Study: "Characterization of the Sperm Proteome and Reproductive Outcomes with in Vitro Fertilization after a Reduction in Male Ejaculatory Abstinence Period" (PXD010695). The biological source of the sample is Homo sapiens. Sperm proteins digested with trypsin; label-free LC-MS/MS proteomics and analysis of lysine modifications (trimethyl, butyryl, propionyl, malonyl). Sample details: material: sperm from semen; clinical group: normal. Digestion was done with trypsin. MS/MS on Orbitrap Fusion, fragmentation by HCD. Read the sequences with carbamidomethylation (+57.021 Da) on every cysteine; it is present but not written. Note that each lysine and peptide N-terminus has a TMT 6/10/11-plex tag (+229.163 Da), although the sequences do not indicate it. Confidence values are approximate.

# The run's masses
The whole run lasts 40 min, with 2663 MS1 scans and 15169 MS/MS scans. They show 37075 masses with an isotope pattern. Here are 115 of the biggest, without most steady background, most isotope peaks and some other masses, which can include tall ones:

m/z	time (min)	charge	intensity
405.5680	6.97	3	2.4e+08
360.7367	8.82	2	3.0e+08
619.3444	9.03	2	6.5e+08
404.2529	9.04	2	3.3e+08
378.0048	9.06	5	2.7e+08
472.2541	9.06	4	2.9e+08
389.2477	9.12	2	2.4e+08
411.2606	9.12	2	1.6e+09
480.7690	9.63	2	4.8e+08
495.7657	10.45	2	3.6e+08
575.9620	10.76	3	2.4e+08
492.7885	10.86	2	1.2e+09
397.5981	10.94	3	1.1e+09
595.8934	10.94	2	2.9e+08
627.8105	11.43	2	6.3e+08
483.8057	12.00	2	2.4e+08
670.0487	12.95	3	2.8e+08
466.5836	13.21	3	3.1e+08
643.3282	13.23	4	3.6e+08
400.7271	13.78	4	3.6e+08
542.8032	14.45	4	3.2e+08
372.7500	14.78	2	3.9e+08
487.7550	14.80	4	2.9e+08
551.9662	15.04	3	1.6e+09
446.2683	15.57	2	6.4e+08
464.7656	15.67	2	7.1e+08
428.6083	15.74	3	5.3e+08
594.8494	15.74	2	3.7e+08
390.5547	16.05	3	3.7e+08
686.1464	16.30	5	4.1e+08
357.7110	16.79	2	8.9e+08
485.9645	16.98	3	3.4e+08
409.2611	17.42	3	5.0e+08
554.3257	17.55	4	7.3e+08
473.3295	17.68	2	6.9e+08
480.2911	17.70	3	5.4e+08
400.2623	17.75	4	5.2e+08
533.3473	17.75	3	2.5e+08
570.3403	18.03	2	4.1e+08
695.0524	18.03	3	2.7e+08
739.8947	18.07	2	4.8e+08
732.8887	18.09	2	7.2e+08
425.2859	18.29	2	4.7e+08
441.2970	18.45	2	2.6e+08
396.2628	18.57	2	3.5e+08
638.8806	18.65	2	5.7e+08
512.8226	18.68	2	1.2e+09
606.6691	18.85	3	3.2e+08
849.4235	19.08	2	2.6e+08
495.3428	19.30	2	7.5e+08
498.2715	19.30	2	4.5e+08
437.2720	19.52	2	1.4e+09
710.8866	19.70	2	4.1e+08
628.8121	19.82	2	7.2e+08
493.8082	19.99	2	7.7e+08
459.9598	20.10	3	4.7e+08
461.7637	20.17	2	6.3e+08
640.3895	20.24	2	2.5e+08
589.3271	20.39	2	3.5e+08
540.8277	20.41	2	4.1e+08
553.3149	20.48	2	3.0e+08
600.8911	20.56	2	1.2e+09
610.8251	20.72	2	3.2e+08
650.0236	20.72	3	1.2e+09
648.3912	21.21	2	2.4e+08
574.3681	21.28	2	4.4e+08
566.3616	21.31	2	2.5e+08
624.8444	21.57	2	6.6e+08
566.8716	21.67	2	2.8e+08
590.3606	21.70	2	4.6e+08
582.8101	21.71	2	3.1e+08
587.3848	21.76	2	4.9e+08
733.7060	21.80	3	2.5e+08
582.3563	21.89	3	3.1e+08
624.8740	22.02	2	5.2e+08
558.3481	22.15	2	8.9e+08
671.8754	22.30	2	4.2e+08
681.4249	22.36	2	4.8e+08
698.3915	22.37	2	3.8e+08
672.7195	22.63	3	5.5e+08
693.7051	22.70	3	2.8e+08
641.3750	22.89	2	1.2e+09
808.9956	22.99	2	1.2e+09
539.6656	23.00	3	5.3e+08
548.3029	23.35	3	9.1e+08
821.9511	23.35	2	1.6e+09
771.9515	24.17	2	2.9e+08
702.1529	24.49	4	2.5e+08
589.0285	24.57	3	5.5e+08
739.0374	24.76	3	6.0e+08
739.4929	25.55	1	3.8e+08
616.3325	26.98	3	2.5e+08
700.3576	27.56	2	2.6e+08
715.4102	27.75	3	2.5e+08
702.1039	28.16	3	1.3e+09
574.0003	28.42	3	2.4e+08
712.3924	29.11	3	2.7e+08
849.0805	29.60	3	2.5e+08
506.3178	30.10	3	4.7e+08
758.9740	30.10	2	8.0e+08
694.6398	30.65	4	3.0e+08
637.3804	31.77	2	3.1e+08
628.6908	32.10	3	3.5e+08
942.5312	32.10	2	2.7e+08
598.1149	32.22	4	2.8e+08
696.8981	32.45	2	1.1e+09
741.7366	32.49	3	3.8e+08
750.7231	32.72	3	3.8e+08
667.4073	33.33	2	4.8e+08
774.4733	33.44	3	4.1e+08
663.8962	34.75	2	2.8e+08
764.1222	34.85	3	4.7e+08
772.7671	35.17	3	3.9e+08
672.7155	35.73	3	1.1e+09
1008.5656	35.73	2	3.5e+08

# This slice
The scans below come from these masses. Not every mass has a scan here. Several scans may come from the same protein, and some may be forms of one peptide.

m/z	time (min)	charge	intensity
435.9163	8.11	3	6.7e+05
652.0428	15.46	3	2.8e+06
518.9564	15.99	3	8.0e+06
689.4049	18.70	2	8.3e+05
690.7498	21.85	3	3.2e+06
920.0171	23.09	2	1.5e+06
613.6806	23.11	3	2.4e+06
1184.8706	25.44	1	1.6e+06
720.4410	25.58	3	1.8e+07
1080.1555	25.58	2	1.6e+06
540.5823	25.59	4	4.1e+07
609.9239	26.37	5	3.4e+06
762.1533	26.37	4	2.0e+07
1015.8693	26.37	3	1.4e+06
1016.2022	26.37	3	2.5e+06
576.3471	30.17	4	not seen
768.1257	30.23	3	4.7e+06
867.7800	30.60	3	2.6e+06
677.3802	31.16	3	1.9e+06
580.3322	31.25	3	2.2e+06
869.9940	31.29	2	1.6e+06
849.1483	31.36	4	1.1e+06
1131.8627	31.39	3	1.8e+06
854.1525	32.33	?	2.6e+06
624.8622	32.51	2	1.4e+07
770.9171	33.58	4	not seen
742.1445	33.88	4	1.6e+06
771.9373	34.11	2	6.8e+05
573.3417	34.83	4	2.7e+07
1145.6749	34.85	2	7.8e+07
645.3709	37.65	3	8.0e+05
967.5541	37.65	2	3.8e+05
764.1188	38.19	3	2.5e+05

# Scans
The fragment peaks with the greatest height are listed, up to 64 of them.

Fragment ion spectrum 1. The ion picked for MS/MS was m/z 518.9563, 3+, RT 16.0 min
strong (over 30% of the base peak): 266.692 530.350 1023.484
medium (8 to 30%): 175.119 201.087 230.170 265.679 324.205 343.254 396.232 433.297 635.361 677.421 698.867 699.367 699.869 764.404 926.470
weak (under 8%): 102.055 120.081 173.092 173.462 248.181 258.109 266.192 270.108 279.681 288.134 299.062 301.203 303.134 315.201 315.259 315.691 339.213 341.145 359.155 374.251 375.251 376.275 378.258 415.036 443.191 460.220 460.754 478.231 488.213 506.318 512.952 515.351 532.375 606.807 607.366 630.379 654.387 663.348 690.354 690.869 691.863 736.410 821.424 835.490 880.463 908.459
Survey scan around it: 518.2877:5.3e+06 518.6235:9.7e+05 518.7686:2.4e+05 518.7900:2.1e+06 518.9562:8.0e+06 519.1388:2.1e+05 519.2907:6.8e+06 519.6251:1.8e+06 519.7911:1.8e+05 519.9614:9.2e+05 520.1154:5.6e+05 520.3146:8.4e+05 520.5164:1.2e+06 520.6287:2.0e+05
Identified fragments: 175.12 y1 +R, 532.38 y2 +K, 266.69 y2++, 324.21 y3++ +N[+0.9840], 396.23 y5++ +GS, 460.75 y6++ +E, 606.81 y8++ +YE, 343.25 b1 +L, 506.32 b2 +Y, 635.36 b3 +E, 764.40 b4 +E, 821.42 b5 +G, 908.46 b6 +S, 1023.48 b7 +N[+0.9840], 690.87 b8++ +K, 515.35 y2-NH3, 630.38 y3-NH3, 315.69 y3-NH3++, 315.26 a1, 607.37 a3, 736.41 a4, 880.46 a6, 512.95 prec-H2O+++, 102.06 imm. E, 230.17 intact tag
Best candidate: LYEEGSN[+0.9840]KR
Conf.: very strong, 99%
Close rivals: none found

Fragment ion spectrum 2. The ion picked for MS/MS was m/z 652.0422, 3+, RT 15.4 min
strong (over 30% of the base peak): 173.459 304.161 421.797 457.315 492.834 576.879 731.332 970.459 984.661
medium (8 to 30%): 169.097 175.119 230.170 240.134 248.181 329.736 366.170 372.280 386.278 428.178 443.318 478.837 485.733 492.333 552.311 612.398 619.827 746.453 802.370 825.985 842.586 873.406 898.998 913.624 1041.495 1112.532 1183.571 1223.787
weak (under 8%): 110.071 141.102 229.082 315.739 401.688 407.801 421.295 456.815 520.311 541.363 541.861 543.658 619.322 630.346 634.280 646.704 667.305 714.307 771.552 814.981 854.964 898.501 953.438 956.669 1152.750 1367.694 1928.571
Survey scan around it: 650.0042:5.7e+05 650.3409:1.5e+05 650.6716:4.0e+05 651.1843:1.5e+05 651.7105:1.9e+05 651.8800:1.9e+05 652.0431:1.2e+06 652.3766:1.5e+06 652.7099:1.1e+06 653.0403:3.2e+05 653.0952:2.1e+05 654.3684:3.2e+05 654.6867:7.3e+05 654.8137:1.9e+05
Identified fragments: 175.12 y1 +R, 304.16 y2 +E, 634.28 y5 +SQD, 731.33 y6 +P, 366.17 y6++, 802.37 y7 +A, 401.69 y7++, 873.41 y8 +A, 970.46 y9 +P, 485.73 y9++, 1041.50 y10 +A, 1112.53 y11 +A, 1183.57 y12 +A, 1367.69 y14 +AL, 329.74 b2++ +KA, 771.55 b3 +L, 386.28 b3++, 842.59 b4 +A, 421.80 b4++, 913.62 b5 +A, 457.32 b5++, 984.66 b6 +A, 492.83 b6++, 541.36 b7++ +P, 1152.75 b8 +A, 576.88 b8++, 1223.79 b9 +A, 612.40 b9++, 825.99 b13++, 714.31 y6-NH3, 953.44 y9-NH3, 956.67 a6, 141.10 int AP-CO, 169.10 int AP, 240.13 int AAP, 428.18 int PSQD, 230.17 intact tag, 541.86 b7++ isotope
Best candidate: KALAAAPAAPSQDER
Conf.: very strong, 99%
Close rivals: none found

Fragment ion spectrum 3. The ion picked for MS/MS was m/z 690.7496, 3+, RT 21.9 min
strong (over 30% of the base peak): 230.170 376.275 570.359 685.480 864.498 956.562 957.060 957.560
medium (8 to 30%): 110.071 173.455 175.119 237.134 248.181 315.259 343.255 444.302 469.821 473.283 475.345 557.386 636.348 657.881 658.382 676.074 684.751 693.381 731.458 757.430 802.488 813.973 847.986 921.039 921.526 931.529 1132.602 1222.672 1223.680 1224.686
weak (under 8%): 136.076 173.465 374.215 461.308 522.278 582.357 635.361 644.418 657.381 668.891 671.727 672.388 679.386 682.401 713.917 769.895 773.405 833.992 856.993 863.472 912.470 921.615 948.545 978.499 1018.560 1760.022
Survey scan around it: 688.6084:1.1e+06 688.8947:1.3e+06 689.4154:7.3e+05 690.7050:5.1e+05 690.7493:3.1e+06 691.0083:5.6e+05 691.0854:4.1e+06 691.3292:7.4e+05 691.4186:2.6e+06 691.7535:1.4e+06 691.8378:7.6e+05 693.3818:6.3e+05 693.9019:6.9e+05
Identified fragments: 376.28 y1 +K, 475.35 y2 +V, 685.48 y4 +PI, 469.82 y6++ +PR, 570.36 y8++ +SN, 713.92 y11++ +SAE, 757.43 y12++ +S, 813.97 y13++ +L, 864.50 y14++ +T, 343.26 b1 +L, 444.30 b2 +T, 557.39 b3 +L, 644.42 b4 +S, 802.49 b6 +SA, 931.53 b7 +E, 1018.56 b8 +S, 1132.60 b9 +N, 693.38 b11++ +PR, 847.99 b14++ +PIV, 921.62 y6-NH3, 461.31 y6-NH3++, 315.26 a1, 684.75 prec-H2O+++, 230.17 intact tag
Best candidate: LTLSSAESNPRPIVK
Conf.: very strong, 99%
Close rivals: none found

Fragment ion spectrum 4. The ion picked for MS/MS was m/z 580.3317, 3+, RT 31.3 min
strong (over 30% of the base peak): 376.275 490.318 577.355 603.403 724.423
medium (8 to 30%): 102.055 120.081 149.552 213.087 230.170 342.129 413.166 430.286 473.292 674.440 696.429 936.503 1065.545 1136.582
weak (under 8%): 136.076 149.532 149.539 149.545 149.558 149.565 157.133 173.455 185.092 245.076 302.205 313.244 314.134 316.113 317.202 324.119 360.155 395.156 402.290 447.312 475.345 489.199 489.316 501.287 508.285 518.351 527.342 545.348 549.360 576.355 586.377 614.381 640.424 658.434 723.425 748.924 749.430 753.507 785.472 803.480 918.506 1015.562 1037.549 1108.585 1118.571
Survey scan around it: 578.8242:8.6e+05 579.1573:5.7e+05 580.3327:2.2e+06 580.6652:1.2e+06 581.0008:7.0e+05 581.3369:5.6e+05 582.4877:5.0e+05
Identified fragments: 376.28 y1 +K, 490.32 y2 +N, 603.40 y3 +I, 302.21 y3++, 674.44 y4 +A, 803.48 y5 +E, 918.51 y6 +D, 1015.56 y7 +P, 508.29 y7++, 317.20 b1 +S, 430.29 b2 +L, 577.36 b3 +F, 724.42 b4 +F, 936.50 b6 +PD, 1065.55 b7 +E, 1136.58 b8 +A, 473.29 y2-NH3, 586.38 y3-NH3, 785.47 y5-H2O, 1118.57 b8-H2O, 402.29 a2, 549.36 a3, 696.43 a4, 1037.55 a7, 1108.59 a8, 185.09 int PD-CO, 213.09 int PD, 245.08 int DE, 316.11 int DEA, 324.12 int PDE-H2O, 342.13 int PDE, 360.16 int FPD, 413.17 int PDEA, 489.20 int FPDE, 102.06 imm. E, 120.08 imm. F, 230.17 intact tag
Best candidate: SLFFPDEAINK
Conf.: very strong, 99%
Close rivals: none found

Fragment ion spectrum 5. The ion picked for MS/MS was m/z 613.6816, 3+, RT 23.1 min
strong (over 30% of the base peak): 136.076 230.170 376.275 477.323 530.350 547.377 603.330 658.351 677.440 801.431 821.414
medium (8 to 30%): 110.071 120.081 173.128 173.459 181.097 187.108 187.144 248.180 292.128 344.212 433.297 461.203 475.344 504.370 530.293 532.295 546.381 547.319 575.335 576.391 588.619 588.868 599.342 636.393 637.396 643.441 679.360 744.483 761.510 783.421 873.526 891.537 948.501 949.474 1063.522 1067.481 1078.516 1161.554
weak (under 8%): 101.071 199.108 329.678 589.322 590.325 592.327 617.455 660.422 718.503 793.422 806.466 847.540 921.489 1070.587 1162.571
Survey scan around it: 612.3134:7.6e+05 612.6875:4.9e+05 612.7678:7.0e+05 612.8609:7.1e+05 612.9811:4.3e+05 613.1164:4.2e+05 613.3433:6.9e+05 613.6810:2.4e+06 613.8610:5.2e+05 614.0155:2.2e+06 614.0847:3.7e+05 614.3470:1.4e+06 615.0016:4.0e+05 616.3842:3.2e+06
Identified fragments: 376.28 y1 +K, 477.32 y2 +T, 576.39 y3 +V, 677.44 y4 +T, 891.54 y6 +N[+0.9840]V, 532.30 b4, 603.33 b5 +A, 801.43 b7 +PT, 948.50 b8 +F, 1063.52 b9 +N[+0.9840], 660.42 y4-NH3, 873.53 y6-H2O, 783.42 b7-H2O, 575.34 a5, 461.20 int PTFN[+0.9840], 120.08 imm. F, 230.17 intact tag
Best candidate: STGGAPTFN[+0.9840]VTVTK
Conf.: very strong, 98%
Close rivals: none found

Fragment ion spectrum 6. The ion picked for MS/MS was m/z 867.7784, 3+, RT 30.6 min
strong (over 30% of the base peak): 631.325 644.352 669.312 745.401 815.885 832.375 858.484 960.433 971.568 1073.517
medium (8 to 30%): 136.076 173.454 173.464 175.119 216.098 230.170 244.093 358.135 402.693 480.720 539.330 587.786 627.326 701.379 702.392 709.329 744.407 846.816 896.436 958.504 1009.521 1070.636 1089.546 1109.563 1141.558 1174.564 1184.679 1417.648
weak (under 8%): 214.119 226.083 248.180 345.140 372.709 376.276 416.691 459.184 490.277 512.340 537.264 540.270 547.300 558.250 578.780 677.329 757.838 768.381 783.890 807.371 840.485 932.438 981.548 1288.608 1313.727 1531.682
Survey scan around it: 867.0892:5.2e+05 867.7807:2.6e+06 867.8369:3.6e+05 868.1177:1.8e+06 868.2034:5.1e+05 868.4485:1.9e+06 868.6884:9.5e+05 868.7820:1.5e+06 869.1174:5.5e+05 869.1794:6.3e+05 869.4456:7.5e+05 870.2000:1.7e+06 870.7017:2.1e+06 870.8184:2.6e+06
Identified fragments: 175.12 y1 +R, 490.28 y4 +PAF, 547.30 y5 +G, 644.35 y6 +P, 745.40 y7 +T, 858.48 y8 +L, 971.57 y9 +I, 1070.64 y10 +V, 1184.68 y11 +N, 1313.73 y12 +E, 540.27 b2 +YM[+15.9949], 669.31 b3 +E, 832.38 b4 +Y, 960.43 b5 +Q, 1073.52 b6 +L, 1174.56 b7 +T, 1288.61 b8 +N, 1417.65 b9 +E, 1531.68 b10 +N, 627.33 y6-NH3, 958.50 y17-NH3++, 768.38 b4-CH4SO, 896.44 b5-CH4SO, 1009.52 b6-CH4SO, 932.44 a5, 214.12 int NV, 216.10 int TN, 226.08 int NE-H2O, 244.09 int NE, 345.14 int TNE, 358.14 int NEN, 459.18 int TNEN, 136.08 imm. Y, 230.17 intact tag
Best candidate: YM[+15.9949]EYQLTNENVILTPGPAFR
Conf.: very strong, 99%
Close rivals: none found
Probably mixed in: SGDAAIVDMVPGKPM[+15.9949]CVESFSDYPPLGR (4+), giving 539.33 y5, 631.33 b5, 702.39 y6, 744.41 b6, 1089.55 b9

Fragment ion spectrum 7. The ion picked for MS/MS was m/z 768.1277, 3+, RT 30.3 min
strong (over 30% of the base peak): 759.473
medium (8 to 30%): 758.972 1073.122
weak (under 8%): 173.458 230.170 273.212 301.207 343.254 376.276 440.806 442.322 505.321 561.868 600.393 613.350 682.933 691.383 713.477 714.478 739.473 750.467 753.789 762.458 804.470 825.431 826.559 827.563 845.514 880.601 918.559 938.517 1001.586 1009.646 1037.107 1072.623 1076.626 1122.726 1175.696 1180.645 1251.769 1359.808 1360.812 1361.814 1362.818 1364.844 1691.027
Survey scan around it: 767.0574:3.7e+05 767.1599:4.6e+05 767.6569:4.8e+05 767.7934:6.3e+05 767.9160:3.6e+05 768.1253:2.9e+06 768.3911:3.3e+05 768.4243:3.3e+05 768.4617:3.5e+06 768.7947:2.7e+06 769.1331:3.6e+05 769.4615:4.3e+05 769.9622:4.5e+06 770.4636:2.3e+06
Identified fragments: 376.28 y1 +K, 880.60 y3 +FK, 440.81 y3++, 1009.65 y4 +E, 505.32 y4++, 1122.73 y5 +I, 561.87 y5++, 1251.77 y6 +E, 1364.84 y7 +L, 682.93 y7++, 739.47 y8++ +I, 845.51 y10++ +PD, 1001.59 y13++ +PNT, 301.21 b1 +A, 613.35 b4 +PNT, 825.43 b6 +PD, 938.52 b7 +I, 1180.65 b9 +LE, 273.21 a1, 762.46 prec-NH3+++, 230.17 intact tag
Best candidate: APNTPDILEIEFKK
Conf.: very strong, 99%
Close rivals: none found

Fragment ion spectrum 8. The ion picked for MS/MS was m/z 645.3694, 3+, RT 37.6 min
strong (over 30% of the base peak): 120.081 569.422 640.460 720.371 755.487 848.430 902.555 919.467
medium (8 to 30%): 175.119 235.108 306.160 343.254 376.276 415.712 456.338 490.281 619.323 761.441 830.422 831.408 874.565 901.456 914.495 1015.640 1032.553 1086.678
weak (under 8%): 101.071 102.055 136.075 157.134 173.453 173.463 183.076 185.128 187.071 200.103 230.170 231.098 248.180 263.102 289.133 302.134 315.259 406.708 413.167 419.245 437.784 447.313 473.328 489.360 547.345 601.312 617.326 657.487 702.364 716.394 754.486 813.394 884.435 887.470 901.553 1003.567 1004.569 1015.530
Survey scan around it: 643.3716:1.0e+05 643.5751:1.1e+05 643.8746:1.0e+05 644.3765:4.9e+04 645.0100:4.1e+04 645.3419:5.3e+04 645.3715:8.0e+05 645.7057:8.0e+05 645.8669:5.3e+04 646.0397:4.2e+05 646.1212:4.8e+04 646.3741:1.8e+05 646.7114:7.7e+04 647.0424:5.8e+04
Identified fragments: 175.12 y1 +R, 306.16 y2 +M, 419.25 y3 +L, 490.28 y4 +A, 619.32 y5 +E, 720.37 y6 +T, 848.43 y7 +Q, 919.47 y8 +A, 1032.55 y9 +L, 343.25 b1 +I, 456.34 b2 +L, 569.42 b3 +L, 640.46 b4 +A, 755.49 b5 +N[+0.9840], 902.56 b6 +F, 1015.64 b7 +L, 1086.68 b8 +A, 289.13 y2-NH3, 601.31 y5-H2O, 702.36 y6-H2O, 830.42 y7-H2O, 831.41 y7-NH3, 415.71 y7-H2O++, 901.46 y8-H2O, 1015.53 y9-NH3, 315.26 a1, 874.57 a6, 157.13 int LA-CO, 185.13 int LA, 187.07 int AN[+0.9840], 200.10 int AQ, 231.10 int TE, 235.11 int N[+0.9840]F-CO, 263.10 int N[+0.9840]F, 302.13 int TEA, 101.07 imm. Q, 102.06 imm. E, 120.08 imm. F, 230.17 intact tag
Best candidate: ILLAN[+0.9840]FLAQTEALMR
Conf.: very strong, 99%
Close rivals: none found

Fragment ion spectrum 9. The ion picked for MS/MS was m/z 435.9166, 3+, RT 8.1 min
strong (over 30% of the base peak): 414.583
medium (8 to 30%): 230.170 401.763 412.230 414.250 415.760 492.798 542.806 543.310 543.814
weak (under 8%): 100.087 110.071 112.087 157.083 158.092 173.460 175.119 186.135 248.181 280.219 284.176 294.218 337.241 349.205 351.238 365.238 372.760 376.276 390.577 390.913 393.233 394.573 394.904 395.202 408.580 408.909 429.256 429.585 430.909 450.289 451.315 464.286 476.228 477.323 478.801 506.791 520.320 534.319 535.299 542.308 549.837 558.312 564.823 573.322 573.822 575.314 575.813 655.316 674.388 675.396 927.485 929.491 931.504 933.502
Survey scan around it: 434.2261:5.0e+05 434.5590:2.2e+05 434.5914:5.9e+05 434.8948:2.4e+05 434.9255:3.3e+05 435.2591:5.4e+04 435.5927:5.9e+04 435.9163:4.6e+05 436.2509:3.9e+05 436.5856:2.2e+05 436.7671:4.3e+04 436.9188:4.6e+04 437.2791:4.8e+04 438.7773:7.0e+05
Identified fragments: 175.12 y1 +R, 476.23 y4 +PGM[+15.9949], 294.22 b1++ +K, 351.24 b2++ +N, 415.76 b3++ +E, 464.29 b4++ +P, 492.80 b5++ +G, 158.09 y1-NH3, 412.23 y4-CH4SO, 655.32 y6-CH4SO, 414.58 prec-CH4SO+++, 112.09 imm. R-NH3, 230.17 intact tag
Best candidate: KNEPGM[+15.9949]R
Conf.: strong, 90%
Close rivals: none found

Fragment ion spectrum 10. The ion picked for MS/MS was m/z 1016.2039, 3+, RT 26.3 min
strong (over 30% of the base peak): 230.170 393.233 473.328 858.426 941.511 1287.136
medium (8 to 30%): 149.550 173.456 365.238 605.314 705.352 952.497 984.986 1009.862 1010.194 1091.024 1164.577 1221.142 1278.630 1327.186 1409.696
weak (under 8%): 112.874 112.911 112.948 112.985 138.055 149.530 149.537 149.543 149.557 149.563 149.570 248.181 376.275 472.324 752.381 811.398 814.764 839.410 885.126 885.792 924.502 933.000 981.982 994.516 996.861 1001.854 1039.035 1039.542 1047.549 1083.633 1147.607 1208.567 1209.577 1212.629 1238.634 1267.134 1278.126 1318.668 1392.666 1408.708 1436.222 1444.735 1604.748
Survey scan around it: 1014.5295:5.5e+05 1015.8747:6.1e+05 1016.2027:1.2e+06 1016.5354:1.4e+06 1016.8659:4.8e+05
Identified fragments: 376.28 y1 +K, 473.33 y2 +P, 1083.63 y7, 941.51 y15++, 1047.55 y17++ +PD, 1147.61 y19++ +SI, 1221.14 y20++ +F, 1327.19 y22++ +PD, 885.13 y22+++, 393.23 b1 +Y, 605.31 b3 +PD, 752.38 b4 +F, 839.41 b5 +S, 952.50 b6 +I, 1164.58 b8 +PD, 981.98 b16++, 1287.14 b21++, 933.00 y15-NH3++, 1039.04 y17-NH3++, 1212.63 y20-NH3++, 1318.67 y22-NH3++, 1278.13 b21-H2O++, 1278.63 b21-NH3++, 365.24 a1, 924.50 a6, 1009.86 prec-H2O+++, 1010.19 prec-NH3+++, 230.17 intact tag, 1039.54 y17-NH3++ isotope
Best candidate: YPDFSIPDGSCPALGRPLREDPK selected as M+1
Conf.: strong, 90%
Close rivals: none found

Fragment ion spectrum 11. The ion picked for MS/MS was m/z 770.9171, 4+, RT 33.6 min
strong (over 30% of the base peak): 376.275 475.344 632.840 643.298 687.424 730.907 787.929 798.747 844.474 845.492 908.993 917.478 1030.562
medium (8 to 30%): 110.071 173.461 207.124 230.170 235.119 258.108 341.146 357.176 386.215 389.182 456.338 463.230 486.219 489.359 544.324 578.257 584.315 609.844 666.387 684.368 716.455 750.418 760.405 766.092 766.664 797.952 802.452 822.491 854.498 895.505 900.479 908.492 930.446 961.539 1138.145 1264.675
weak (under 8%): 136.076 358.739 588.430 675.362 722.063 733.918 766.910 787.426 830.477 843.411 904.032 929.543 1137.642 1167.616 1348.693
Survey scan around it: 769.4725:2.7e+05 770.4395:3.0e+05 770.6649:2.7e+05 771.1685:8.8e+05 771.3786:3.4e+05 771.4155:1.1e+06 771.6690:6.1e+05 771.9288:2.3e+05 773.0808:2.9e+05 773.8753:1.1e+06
Identified fragments: 376.28 y1 +K, 475.34 y2 +V, 687.42 y4 +PD, 802.45 y5 +D, 917.48 y6 +D, 1030.56 y7 +I, 1167.62 y8 +H, 584.32 y8++, 1264.68 y9 +P, 632.84 y9++, 358.74 b2++ +KE, 544.32 b5++ +LEE, 609.84 b6++ +M, 666.39 b7++ +I, 730.91 b8++ +E, 787.93 b9++ +N, 844.47 b10++ +L, 908.99 b11++ +E, 684.37 b13+++ +PH, 722.06 b14+++ +I, 760.41 b15+++ +D, 798.75 b16+++ +D, 900.48 b11-NH3++, 766.66 prec-NH3++++, 207.12 int PH-CO, 235.12 int PH, 357.18 int IEN, 463.23 int PHID, 486.22 int ENLE, 578.26 int PHIDD, 110.07 imm. H, 230.17 intact tag, 766.91 prec-NH3++++ isotope
Best candidate: KELEEMIENLEPHIDDPDVK
Conf.: very strong, 99%
Close rivals: none found

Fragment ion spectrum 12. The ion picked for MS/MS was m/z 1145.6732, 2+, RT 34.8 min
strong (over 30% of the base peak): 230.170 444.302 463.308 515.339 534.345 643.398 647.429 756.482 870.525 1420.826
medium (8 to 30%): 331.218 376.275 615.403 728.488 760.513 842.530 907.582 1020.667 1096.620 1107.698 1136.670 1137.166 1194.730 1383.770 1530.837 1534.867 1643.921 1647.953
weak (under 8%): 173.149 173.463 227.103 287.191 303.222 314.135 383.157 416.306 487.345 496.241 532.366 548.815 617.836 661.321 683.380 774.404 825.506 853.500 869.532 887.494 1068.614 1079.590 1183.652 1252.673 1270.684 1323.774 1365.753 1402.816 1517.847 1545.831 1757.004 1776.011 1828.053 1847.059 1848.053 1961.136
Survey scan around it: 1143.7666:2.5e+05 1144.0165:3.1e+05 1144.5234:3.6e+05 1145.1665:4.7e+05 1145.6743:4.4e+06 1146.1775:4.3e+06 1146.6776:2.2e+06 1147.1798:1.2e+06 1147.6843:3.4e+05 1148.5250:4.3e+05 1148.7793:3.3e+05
Identified fragments: 376.28 y1 +K, 463.31 y2 +S, 534.35 y3 +A, 647.43 y4 +I, 760.51 y5 +I, 907.58 y6 +F, 1020.67 y7 +L, 1107.70 y8 +S, 1194.73 y9 +S, 1323.77 y10 +E, 1420.83 y11 +P, 1534.87 y12 +N, 1647.95 y13 +L, 1776.01 y14 +Q, 1847.06 y15 +A, 331.22 b1 +T, 444.30 b2 +L, 515.34 b3 +A, 643.40 b4 +Q, 756.48 b5 +L, 870.53 b6 +N, 1096.62 b8 +PE, 1183.65 b9 +S, 1270.68 b10 +S, 1383.77 b11 +L, 1530.84 b12 +F, 1643.92 b13 +I, 1757.00 b14 +I, 1828.05 b15 +A, 1402.82 y11-H2O, 1517.85 y12-NH3, 853.50 b6-NH3, 1079.59 b8-NH3, 1252.67 b10-H2O, 1365.75 b11-H2O, 303.22 a1, 416.31 a2, 487.35 a3, 615.40 a4, 728.49 a5, 842.53 a6, 1136.67 prec-H2O++, 1137.17 prec-NH3++, 227.10 int PE, 314.14 int PES, 661.32 int PESSLF, 230.17 intact tag, 1848.05 y15 isotope
Best candidate: TLAQLNPESSLFIIASK
Conf.: very strong, 99%
Close rivals: none found

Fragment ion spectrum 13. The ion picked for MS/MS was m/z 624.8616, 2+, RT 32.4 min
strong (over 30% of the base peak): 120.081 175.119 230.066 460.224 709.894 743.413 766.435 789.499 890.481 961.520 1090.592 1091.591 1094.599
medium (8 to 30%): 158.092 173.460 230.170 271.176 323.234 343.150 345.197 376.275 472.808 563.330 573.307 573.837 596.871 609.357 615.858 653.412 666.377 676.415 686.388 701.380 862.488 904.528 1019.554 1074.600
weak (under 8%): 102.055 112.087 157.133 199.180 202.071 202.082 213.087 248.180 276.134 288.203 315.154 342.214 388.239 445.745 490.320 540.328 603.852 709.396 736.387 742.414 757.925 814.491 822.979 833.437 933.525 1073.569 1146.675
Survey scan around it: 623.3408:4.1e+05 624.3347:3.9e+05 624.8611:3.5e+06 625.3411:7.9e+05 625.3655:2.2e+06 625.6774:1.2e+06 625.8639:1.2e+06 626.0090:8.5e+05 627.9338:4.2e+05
Identified fragments: 175.12 y1 +R, 288.20 y2 +L, 563.33 y5 +GFA, 676.42 y6 +L, 789.50 y7 +L, 904.53 y8 +D, 345.20 b1 +D, 460.22 b2 +D, 573.31 b3 +L, 686.39 b4 +L, 743.41 b5 +G, 890.48 b6 +F, 961.52 b7 +A, 1074.60 b8 +L, 158.09 y1-NH3, 271.18 y2-NH3, 342.21 y3-NH3, 862.49 a6, 933.53 a7, 615.86 prec-H2O++, 276.13 int GFA, 112.09 imm. R-NH3, 120.08 imm. F, 230.17 intact tag
Best candidate: DDLLGFALR
Conf.: very strong, 99%
Close rivals: none found

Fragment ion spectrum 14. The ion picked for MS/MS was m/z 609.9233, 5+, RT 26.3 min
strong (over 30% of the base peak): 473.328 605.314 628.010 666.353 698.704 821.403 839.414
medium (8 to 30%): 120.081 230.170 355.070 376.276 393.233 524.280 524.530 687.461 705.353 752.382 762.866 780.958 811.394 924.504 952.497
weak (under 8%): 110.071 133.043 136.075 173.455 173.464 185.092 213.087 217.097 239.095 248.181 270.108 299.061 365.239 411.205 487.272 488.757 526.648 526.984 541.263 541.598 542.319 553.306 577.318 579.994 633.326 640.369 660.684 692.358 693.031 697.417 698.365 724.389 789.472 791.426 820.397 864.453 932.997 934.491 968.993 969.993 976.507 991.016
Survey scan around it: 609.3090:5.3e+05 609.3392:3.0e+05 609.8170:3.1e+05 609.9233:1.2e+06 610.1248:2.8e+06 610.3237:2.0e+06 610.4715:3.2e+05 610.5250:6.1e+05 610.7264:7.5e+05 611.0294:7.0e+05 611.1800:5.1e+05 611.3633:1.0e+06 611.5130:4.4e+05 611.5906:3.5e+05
Identified fragments: 376.28 y1 +K, 473.33 y2 +P, 542.32 y7++, 789.47 y12++, 526.65 y12+++, 579.99 y13+++ +C, 628.01 y15+++ +GS, 666.35 y16+++ +D, 698.70 y17+++ +P, 393.23 b1 +Y, 605.31 b3 +PD, 752.38 b4 +F, 839.41 b5 +S, 952.50 b6 +I, 640.37 y9-NH3++, 780.96 y12-NH3++, 933.00 y15-NH3++, 821.40 b5-H2O, 934.49 b6-H2O, 365.24 a1, 577.32 a3, 724.39 a4, 924.50 a6, 185.09 int PD-CO, 213.09 int PD, 270.11 int PDG, 120.08 imm. F, 133.04 imm. C(cam), 136.08 imm. Y, 230.17 intact tag, 526.98 y12+++ isotope
Best candidate: YPDFSIPDGSCPALGRPLREDPK
Conf.: very strong, 99%
Close rivals: none found

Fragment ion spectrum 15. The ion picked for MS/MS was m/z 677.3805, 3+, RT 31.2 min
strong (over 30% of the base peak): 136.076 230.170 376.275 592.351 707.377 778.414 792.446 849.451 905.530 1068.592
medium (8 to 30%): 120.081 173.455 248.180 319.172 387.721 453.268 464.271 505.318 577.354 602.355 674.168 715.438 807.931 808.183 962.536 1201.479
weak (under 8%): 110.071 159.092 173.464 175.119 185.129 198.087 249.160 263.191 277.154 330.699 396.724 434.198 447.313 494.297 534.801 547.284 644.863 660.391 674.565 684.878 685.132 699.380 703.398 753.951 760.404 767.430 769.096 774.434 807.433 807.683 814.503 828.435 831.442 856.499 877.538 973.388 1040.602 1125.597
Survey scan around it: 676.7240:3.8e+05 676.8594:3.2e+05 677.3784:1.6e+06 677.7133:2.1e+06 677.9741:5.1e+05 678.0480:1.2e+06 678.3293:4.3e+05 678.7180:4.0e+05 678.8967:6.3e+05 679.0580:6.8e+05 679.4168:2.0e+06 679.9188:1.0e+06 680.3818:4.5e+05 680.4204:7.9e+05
Identified fragments: 376.28 y1 +K, 505.32 y2 +E, 592.35 y3 +S, 707.38 y4 +D, 778.41 y5 +A, 849.45 y6 +A, 962.54 y7 +I, 1125.60 y8 +Y, 464.27 b2 +AY, 577.35 b3 +L, 792.45 b5 +TN, 905.53 b6 +L, 1068.59 b7 +Y, 760.40 y5-H2O, 831.44 y6-H2O, 660.39 b4-H2O, 774.43 b5-H2O, 877.54 a6, 1040.60 a7, 185.13 int IA, 249.16 int YL-CO, 277.15 int YL, 136.08 imm. Y, 230.17 intact tag
Best candidate: AYLTNLYIAADSEK
Conf.: very strong, 99%
Close rivals: none found

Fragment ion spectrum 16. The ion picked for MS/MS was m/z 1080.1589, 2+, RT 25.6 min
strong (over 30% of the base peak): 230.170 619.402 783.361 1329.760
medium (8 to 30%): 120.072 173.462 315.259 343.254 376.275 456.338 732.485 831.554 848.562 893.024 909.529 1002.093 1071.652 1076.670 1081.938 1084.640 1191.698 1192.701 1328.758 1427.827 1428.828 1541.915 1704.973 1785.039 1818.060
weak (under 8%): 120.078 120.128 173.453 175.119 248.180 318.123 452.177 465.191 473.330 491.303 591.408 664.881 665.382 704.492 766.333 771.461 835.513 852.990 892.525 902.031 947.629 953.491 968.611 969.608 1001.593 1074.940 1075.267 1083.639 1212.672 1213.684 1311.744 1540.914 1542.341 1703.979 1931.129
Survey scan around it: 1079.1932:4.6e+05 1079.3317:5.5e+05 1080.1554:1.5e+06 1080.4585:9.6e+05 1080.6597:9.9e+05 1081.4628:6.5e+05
Identified fragments: 376.28 y1 +K, 491.30 y2 +D, 848.56 y3 +K, 947.63 y4 +V, 1076.67 y5 +E, 1191.70 y6 +D, 1328.76 y7 +H, 664.88 y7++, 1427.83 y8 +V, 1540.91 y9 +I, 1703.98 y10 +Y, 343.25 b1 +I, 456.34 b2 +I, 619.40 b3 +Y, 732.49 b4 +I, 831.55 b5 +V, 968.61 b6 +H, 1083.64 b7 +D, 1212.67 b8 +E, 1311.74 b9 +V, 892.53 b11++ +KD, 315.26 a1, 591.41 a3, 704.49 a4, 1071.65 prec-NH3++, 230.17 intact tag, 665.38 y7++ isotope, 969.61 b6 isotope, 1084.64 b7 isotope, 1192.70 y6 isotope, 1329.76 y7 isotope
Best candidate: IIYIVHDEVKDK
Conf.: very strong, 99%
Close rivals: none found

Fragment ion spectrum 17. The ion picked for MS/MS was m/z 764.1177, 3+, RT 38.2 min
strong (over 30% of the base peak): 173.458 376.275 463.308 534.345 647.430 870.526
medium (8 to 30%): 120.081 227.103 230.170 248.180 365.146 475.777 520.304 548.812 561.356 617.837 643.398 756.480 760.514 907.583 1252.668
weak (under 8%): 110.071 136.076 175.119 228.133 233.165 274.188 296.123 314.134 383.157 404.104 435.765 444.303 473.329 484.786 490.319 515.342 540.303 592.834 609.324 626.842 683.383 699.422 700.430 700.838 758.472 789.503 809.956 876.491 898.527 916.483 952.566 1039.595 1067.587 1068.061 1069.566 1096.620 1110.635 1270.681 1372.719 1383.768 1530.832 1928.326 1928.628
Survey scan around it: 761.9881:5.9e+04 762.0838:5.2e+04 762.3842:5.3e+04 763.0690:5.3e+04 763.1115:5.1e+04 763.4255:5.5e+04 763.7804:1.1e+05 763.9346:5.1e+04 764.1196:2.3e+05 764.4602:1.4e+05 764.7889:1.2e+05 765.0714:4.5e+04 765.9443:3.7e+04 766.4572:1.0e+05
Same neutral mass as scan 12, at another charge, but 3 min later. Recurring here: that scan's b11, b12, y1, y2, y3, y4, y5 and y6.
Identified fragments: 376.28 y1 +K, 463.31 y2 +S, 534.35 y3 +A, 647.43 y4 +I, 760.51 y5 +I, 907.58 y6 +F, 444.30 b2 +TL, 515.34 b3 +A, 643.40 b4 +Q, 756.48 b5 +L, 870.53 b6 +N, 1096.62 b8 +PE, 1270.68 b10 +SS, 1383.77 b11 +L, 1530.83 b12 +F, 1252.67 b10-H2O, 227.10 int PE, 228.13 int LN, 296.12 int PES-H2O, 314.13 int PES, 120.08 imm. F, 230.17 intact tag
Best candidate: TLAQLNPESSLFIIASK
Conf.: very strong, 99%
Close rivals: none found

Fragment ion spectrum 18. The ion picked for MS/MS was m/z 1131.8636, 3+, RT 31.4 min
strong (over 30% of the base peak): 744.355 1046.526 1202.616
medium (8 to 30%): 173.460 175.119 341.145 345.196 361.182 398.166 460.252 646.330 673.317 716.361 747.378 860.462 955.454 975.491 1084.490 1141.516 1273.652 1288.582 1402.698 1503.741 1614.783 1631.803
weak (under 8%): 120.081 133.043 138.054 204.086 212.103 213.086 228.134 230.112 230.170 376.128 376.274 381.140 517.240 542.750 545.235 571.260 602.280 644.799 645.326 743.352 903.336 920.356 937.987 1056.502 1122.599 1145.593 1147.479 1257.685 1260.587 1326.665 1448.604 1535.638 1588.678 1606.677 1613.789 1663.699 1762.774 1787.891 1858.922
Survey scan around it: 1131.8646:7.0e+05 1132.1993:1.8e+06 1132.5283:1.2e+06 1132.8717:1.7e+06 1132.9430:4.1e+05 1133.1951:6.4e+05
Identified fragments: 175.12 y1 +R, 361.18 y3 +GE, 460.25 y4 +V, 646.33 y5 +W, 747.38 y6 +T, 860.46 y7 +L, 975.49 y8 +D, 1046.53 y9 +A, 1145.59 y10 +V, 1202.62 y11 +G, 1273.65 y12 +A, 1402.70 y13 +E, 1503.74 y14 +T, 1631.80 y15 +Q, 1787.89 y17 +GV, 1858.92 y18 +A, 345.20 b1 +D, 602.28 b3 +PC, 673.32 b4 +A, 744.36 b5 +A, 955.45 b7 +PN, 1084.49 b8 +E, 1141.52 b9 +G, 1288.58 b10 +F, 1448.60 b11 +C, 1535.64 b12 +S, 1606.68 b13 +A, 1663.70 b14 +G, 1762.77 b15 +V, 1613.79 y15-H2O, 1614.78 y15-NH3, 1588.68 b13-H2O, 645.33 a4, 716.36 a5, 1056.50 a8, 1260.59 a10, 212.10 int PN, 228.13 int VQ, 230.11 int QT, 341.15 int PNE, 376.13 int CSAG, 398.17 int PNEG, 545.24 int PNEGF, 120.08 imm. F, 133.04 imm. C(cam), 230.17 intact tag
Best candidate: DPCAAPNEGFCSAGVQTEAGVADLTWVGER
Conf.: very strong, 99%
Close rivals: none found

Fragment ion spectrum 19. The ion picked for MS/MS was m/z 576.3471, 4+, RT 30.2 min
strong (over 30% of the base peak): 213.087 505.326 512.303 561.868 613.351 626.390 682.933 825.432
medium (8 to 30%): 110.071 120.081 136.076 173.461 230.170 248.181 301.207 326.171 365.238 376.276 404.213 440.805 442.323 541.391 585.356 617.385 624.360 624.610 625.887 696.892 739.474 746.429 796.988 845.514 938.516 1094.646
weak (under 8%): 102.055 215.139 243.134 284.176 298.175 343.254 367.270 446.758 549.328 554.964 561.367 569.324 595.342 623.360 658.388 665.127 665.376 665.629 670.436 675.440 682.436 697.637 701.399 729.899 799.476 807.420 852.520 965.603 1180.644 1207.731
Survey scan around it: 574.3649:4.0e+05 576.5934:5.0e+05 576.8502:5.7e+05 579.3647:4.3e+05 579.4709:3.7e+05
Same neutral mass as scan 7, at another charge and at about the same time. The peaks in common include that scan's b9, y1, y3++, y4++, y5++, y7++, y8++ and y10++.
Identified fragments: 376.28 y1 +K, 367.27 y2++ +K, 440.81 y3++ +F, 505.33 y4++ +E, 561.87 y5++ +I, 626.39 y6++ +E, 682.93 y7++ +L, 739.47 y8++ +I, 796.99 y9++ +D, 845.51 y10++ +P, 301.21 b1 +A, 512.30 b3 +PN, 613.35 b4 +T, 825.43 b6 +PD, 938.52 b7 +I, 1180.64 b9 +LE, 617.39 y6-H2O++, 595.34 b4-H2O, 807.42 b6-H2O, 585.36 a4, 213.09 int PD, 215.14 int LE-CO, 243.13 int LE, 326.17 int PDI, 102.06 imm. E, 120.08 imm. F, 230.17 intact tag
Best candidate: APNTPDILEIEFKK
Conf.: very strong, 99%
Close rivals: none found

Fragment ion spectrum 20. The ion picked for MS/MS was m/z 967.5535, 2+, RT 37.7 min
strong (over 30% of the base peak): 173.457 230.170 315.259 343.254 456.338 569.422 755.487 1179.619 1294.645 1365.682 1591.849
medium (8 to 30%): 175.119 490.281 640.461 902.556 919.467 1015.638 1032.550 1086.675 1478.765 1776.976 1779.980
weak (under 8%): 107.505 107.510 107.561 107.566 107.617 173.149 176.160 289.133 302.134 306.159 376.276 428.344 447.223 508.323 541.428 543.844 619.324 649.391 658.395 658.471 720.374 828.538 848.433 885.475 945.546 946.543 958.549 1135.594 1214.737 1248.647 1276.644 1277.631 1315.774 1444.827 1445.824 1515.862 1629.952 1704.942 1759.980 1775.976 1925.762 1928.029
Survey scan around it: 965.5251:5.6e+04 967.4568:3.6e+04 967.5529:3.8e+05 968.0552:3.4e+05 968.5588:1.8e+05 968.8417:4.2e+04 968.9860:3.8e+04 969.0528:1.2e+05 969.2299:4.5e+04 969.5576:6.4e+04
Same neutral mass as scan 8, at another charge and at about the same time. The peaks in common include scan 8's y1, y2, y4, y5, y6, y7, y8 and y9.
Identified fragments: 175.12 y1 +R, 306.16 y2 +M, 490.28 y4 +AL, 619.32 y5 +E, 720.37 y6 +T, 848.43 y7 +Q, 919.47 y8 +A, 1032.55 y9 +L, 1179.62 y10 +F, 1294.65 y11 +N[+0.9840], 1365.68 y12 +A, 1478.77 y13 +L, 1591.85 y14 +L, 343.25 b1 +I, 456.34 b2 +L, 569.42 b3 +L, 640.46 b4 +A, 755.49 b5 +N[+0.9840], 902.56 b6 +F, 1015.64 b7 +L, 1086.68 b8 +A, 1214.74 b9 +Q, 1315.77 b10 +T, 1444.83 b11 +E, 1515.86 b12 +A, 1759.98 b14 +LM, 289.13 y2-NH3, 1276.64 y11-H2O, 1277.63 y11-NH3, 315.26 a1, 428.34 a2, 541.43 a3, 958.55 prec-H2O++, 302.13 int TEA, 447.22 int LAN[+0.9840]F, 230.17 intact tag, 1445.82 b11 isotope
Best candidate: ILLAN[+0.9840]FLAQTEALMR
Conf.: very strong, 99%
Close rivals: none found

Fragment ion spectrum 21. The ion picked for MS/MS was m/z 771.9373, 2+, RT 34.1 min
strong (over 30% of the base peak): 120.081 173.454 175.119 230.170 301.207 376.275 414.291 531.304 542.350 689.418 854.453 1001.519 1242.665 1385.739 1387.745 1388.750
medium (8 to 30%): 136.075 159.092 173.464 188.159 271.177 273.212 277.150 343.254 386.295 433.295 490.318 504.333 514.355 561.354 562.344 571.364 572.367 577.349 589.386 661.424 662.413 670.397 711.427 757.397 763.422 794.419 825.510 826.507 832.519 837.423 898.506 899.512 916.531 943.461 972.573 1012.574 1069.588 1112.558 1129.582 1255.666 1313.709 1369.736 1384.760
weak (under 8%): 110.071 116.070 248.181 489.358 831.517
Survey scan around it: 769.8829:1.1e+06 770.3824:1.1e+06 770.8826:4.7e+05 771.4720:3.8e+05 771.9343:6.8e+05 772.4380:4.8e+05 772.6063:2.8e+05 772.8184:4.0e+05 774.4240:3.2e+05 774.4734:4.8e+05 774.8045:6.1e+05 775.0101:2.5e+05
Identified fragments: 175.12 y1 +R, 531.30 y4 +GWL, 757.40 y6 +PE, 854.45 y7 +P, 1001.52 y8 +F, 1129.58 y9 +Q, 1242.67 y10 +L, 301.21 b1 +A, 414.29 b2 +L, 542.35 b3 +Q, 689.42 b4 +F, 1012.57 b7 +PPE, 1069.59 b8 +G, 1255.67 b9 +W, 271.18 y2-NH3, 837.42 y7-NH3, 1112.56 y9-NH3, 273.21 a1, 386.30 a2, 514.36 a3, 661.42 a4, 763.42 prec-NH3++, 120.08 imm. F, 159.09 imm. W, 230.17 intact tag
Best candidate: ALQFPPEGWLR
Conf.: very strong, 99%
Close rivals: none found

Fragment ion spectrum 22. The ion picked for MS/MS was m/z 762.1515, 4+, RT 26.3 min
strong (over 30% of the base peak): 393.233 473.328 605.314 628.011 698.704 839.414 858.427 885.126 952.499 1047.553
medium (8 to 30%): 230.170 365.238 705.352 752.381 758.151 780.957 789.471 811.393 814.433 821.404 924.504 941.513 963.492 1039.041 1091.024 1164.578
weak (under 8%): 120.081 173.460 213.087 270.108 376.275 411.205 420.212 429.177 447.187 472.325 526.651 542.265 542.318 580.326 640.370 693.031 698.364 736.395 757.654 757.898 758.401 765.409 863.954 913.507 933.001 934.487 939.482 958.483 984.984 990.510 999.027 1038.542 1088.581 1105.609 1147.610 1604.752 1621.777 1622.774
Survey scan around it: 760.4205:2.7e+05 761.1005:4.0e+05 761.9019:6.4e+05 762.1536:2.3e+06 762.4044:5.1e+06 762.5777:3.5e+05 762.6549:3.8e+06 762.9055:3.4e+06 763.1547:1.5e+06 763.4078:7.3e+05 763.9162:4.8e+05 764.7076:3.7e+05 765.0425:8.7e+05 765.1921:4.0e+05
The same neutral mass as scan 14, at another charge and at about the same time. The peaks in common include scan 14's b6, y1, y2, y7++, y12++, y12+++, y15+++ and y17+++.
Identified fragments: 376.28 y1 +K, 473.33 y2 +P, 542.32 y7++, 789.47 y12++, 526.65 y12+++, 941.51 y15++ +GSC, 628.01 y15+++, 999.03 y16++ +D, 1047.55 y17++ +P, 698.70 y17+++, 736.40 y18+++ +I, 1147.61 y19++ +S, 765.41 y19+++, 814.43 y20+++ +F, 885.13 y22+++ +PD, 393.23 b1 +Y, 605.31 b3 +PD, 752.38 b4 +F, 839.41 b5 +S, 952.50 b6 +I, 1164.58 b8 +PD, 858.43 b21+++, 640.37 y9-NH3++, 780.96 y12-NH3++, 933.00 y15-NH3++, 990.51 y16-NH3++, 1038.54 y17-H2O++, 1039.04 y17-NH3++, 821.40 b5-H2O, 934.49 b6-H2O, 365.24 a1, 924.50 a6, 757.65 prec-H2O++++, 757.90 prec-NH3++++, 213.09 int PD, 270.11 int PDG, 447.19 int PDFS, 120.08 imm. F, 230.17 intact tag, 758.15 prec-NH3++++ isotope, 758.40 prec-NH3++++ 2nd isotope
Best candidate: YPDFSIPDGSCPALGRPLREDPK
Conf.: very strong, 99%
Close rivals: none found

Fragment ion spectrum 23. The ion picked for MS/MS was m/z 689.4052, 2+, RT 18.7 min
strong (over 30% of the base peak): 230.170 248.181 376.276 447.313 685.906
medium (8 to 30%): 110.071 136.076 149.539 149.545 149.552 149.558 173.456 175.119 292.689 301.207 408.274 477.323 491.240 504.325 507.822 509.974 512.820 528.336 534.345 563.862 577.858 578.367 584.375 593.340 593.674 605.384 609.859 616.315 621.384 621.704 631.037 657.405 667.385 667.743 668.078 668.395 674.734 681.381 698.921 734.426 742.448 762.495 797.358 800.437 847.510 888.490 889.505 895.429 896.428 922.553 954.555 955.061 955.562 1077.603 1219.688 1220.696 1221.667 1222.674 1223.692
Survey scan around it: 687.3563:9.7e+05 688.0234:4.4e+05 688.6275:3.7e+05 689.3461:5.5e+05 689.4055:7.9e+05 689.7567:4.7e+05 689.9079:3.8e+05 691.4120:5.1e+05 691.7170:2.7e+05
Identified fragments: 376.28 y1 +K, 477.32 y2 +T, 578.37 y3 +T, 762.50 y5 +AL, 1077.60 y8 +AED, 301.21 b1 +A, 616.32 b4 +AED, 800.44 b6 +AL, 230.17 intact tag
Best candidate: AAEDALTTK
Conf.: moderate, 70%
Close rivals: other, very weak, 30%

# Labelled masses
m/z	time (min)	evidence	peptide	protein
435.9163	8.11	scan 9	KNEPGM[+15.9949]R	NT5C1B
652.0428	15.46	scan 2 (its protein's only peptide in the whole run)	KALAAAPAAPSQDER	CFAP99 (rests on one peptide)
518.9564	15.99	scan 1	LYEEGSN[+0.9840]KR	PSMA3
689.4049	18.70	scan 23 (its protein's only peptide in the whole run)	AAEDALTTK (uncertain)	CRYM, if the peptide is right (rests on one peptide)
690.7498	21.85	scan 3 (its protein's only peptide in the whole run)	LTLSSAESNPRPIVK	DRC7 (rests on one peptide)
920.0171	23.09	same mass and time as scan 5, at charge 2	STGGAPTFN[+0.9840]VTVTK	PFN1
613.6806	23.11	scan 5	STGGAPTFN[+0.9840]VTVTK	PFN1
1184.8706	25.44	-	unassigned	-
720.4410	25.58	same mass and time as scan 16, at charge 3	IIYIVHDEVKDK	PSMA3
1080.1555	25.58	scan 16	IIYIVHDEVKDK	PSMA3
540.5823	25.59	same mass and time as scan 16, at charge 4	IIYIVHDEVKDK	PSMA3
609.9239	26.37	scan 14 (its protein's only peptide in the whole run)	YPDFSIPDGSCPALGRPLREDPK	SPMIP5 (rests on one peptide)
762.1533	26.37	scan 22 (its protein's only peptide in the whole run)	YPDFSIPDGSCPALGRPLREDPK	SPMIP5 (rests on one peptide)
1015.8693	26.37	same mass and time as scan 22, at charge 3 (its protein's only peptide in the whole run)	YPDFSIPDGSCPALGRPLREDPK	SPMIP5 (rests on one peptide)
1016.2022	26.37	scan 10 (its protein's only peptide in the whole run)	YPDFSIPDGSCPALGRPLREDPK selected as M+1	SPMIP5 (rests on one peptide)
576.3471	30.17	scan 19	APNTPDILEIEFKK	ASS1
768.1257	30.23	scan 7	APNTPDILEIEFKK	ASS1
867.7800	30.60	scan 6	YM[+15.9949]EYQLTNENVILTPGPAFR	NT5C1B
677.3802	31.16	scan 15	AYLTNLYIAADSEK	NT5C1B
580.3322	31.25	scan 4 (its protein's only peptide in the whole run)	SLFFPDEAINK	GCLC (rests on one peptide)
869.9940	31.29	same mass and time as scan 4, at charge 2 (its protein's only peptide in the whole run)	SLFFPDEAINK	GCLC (rests on one peptide)
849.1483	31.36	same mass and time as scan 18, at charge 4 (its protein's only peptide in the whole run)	DPCAAPNEGFCSAGVQTEAGVADLTWVGER	WDR77 (rests on one peptide)
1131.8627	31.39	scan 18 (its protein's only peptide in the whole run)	DPCAAPNEGFCSAGVQTEAGVADLTWVGER	WDR77 (rests on one peptide)
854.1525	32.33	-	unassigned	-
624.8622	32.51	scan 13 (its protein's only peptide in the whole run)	DDLLGFALR	PSAT1 (rests on one peptide)
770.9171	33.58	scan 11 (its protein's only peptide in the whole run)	KELEEMIENLEPHIDDPDVK	PPP4R1 (rests on one peptide)
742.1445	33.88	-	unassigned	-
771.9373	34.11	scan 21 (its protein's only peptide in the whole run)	ALQFPPEGWLR	PGAM5 (rests on one peptide)
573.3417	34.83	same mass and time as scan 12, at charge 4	TLAQLNPESSLFIIASK	GPI
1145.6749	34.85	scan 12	TLAQLNPESSLFIIASK	GPI
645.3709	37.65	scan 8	ILLAN[+0.9840]FLAQTEALMR	GPI
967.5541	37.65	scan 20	ILLAN[+0.9840]FLAQTEALMR	GPI
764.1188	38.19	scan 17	TLAQLNPESSLFIIASK	GPI

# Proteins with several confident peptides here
- Scans 1 and 16: 2 peptides of Proteasome subunit alpha type-3 (PSMA3, P25788). These scans cover residues 58-66 and 197-208 of its 255 residues.
- Scans 6, 9 and 15: 3 peptides of Cytosolic 5'-nucleotidase 1B (NT5C1B, Q96P26). These scans cover residues 10-16, 335-354 and 421-434 of its 610 residues.
- Scans 8, 12, 17 and 20: 2 peptides of Glucose-6-phosphate isomerase (GPI, P06744). These scans cover residues 195-211 and 424-438 of its 558 residues.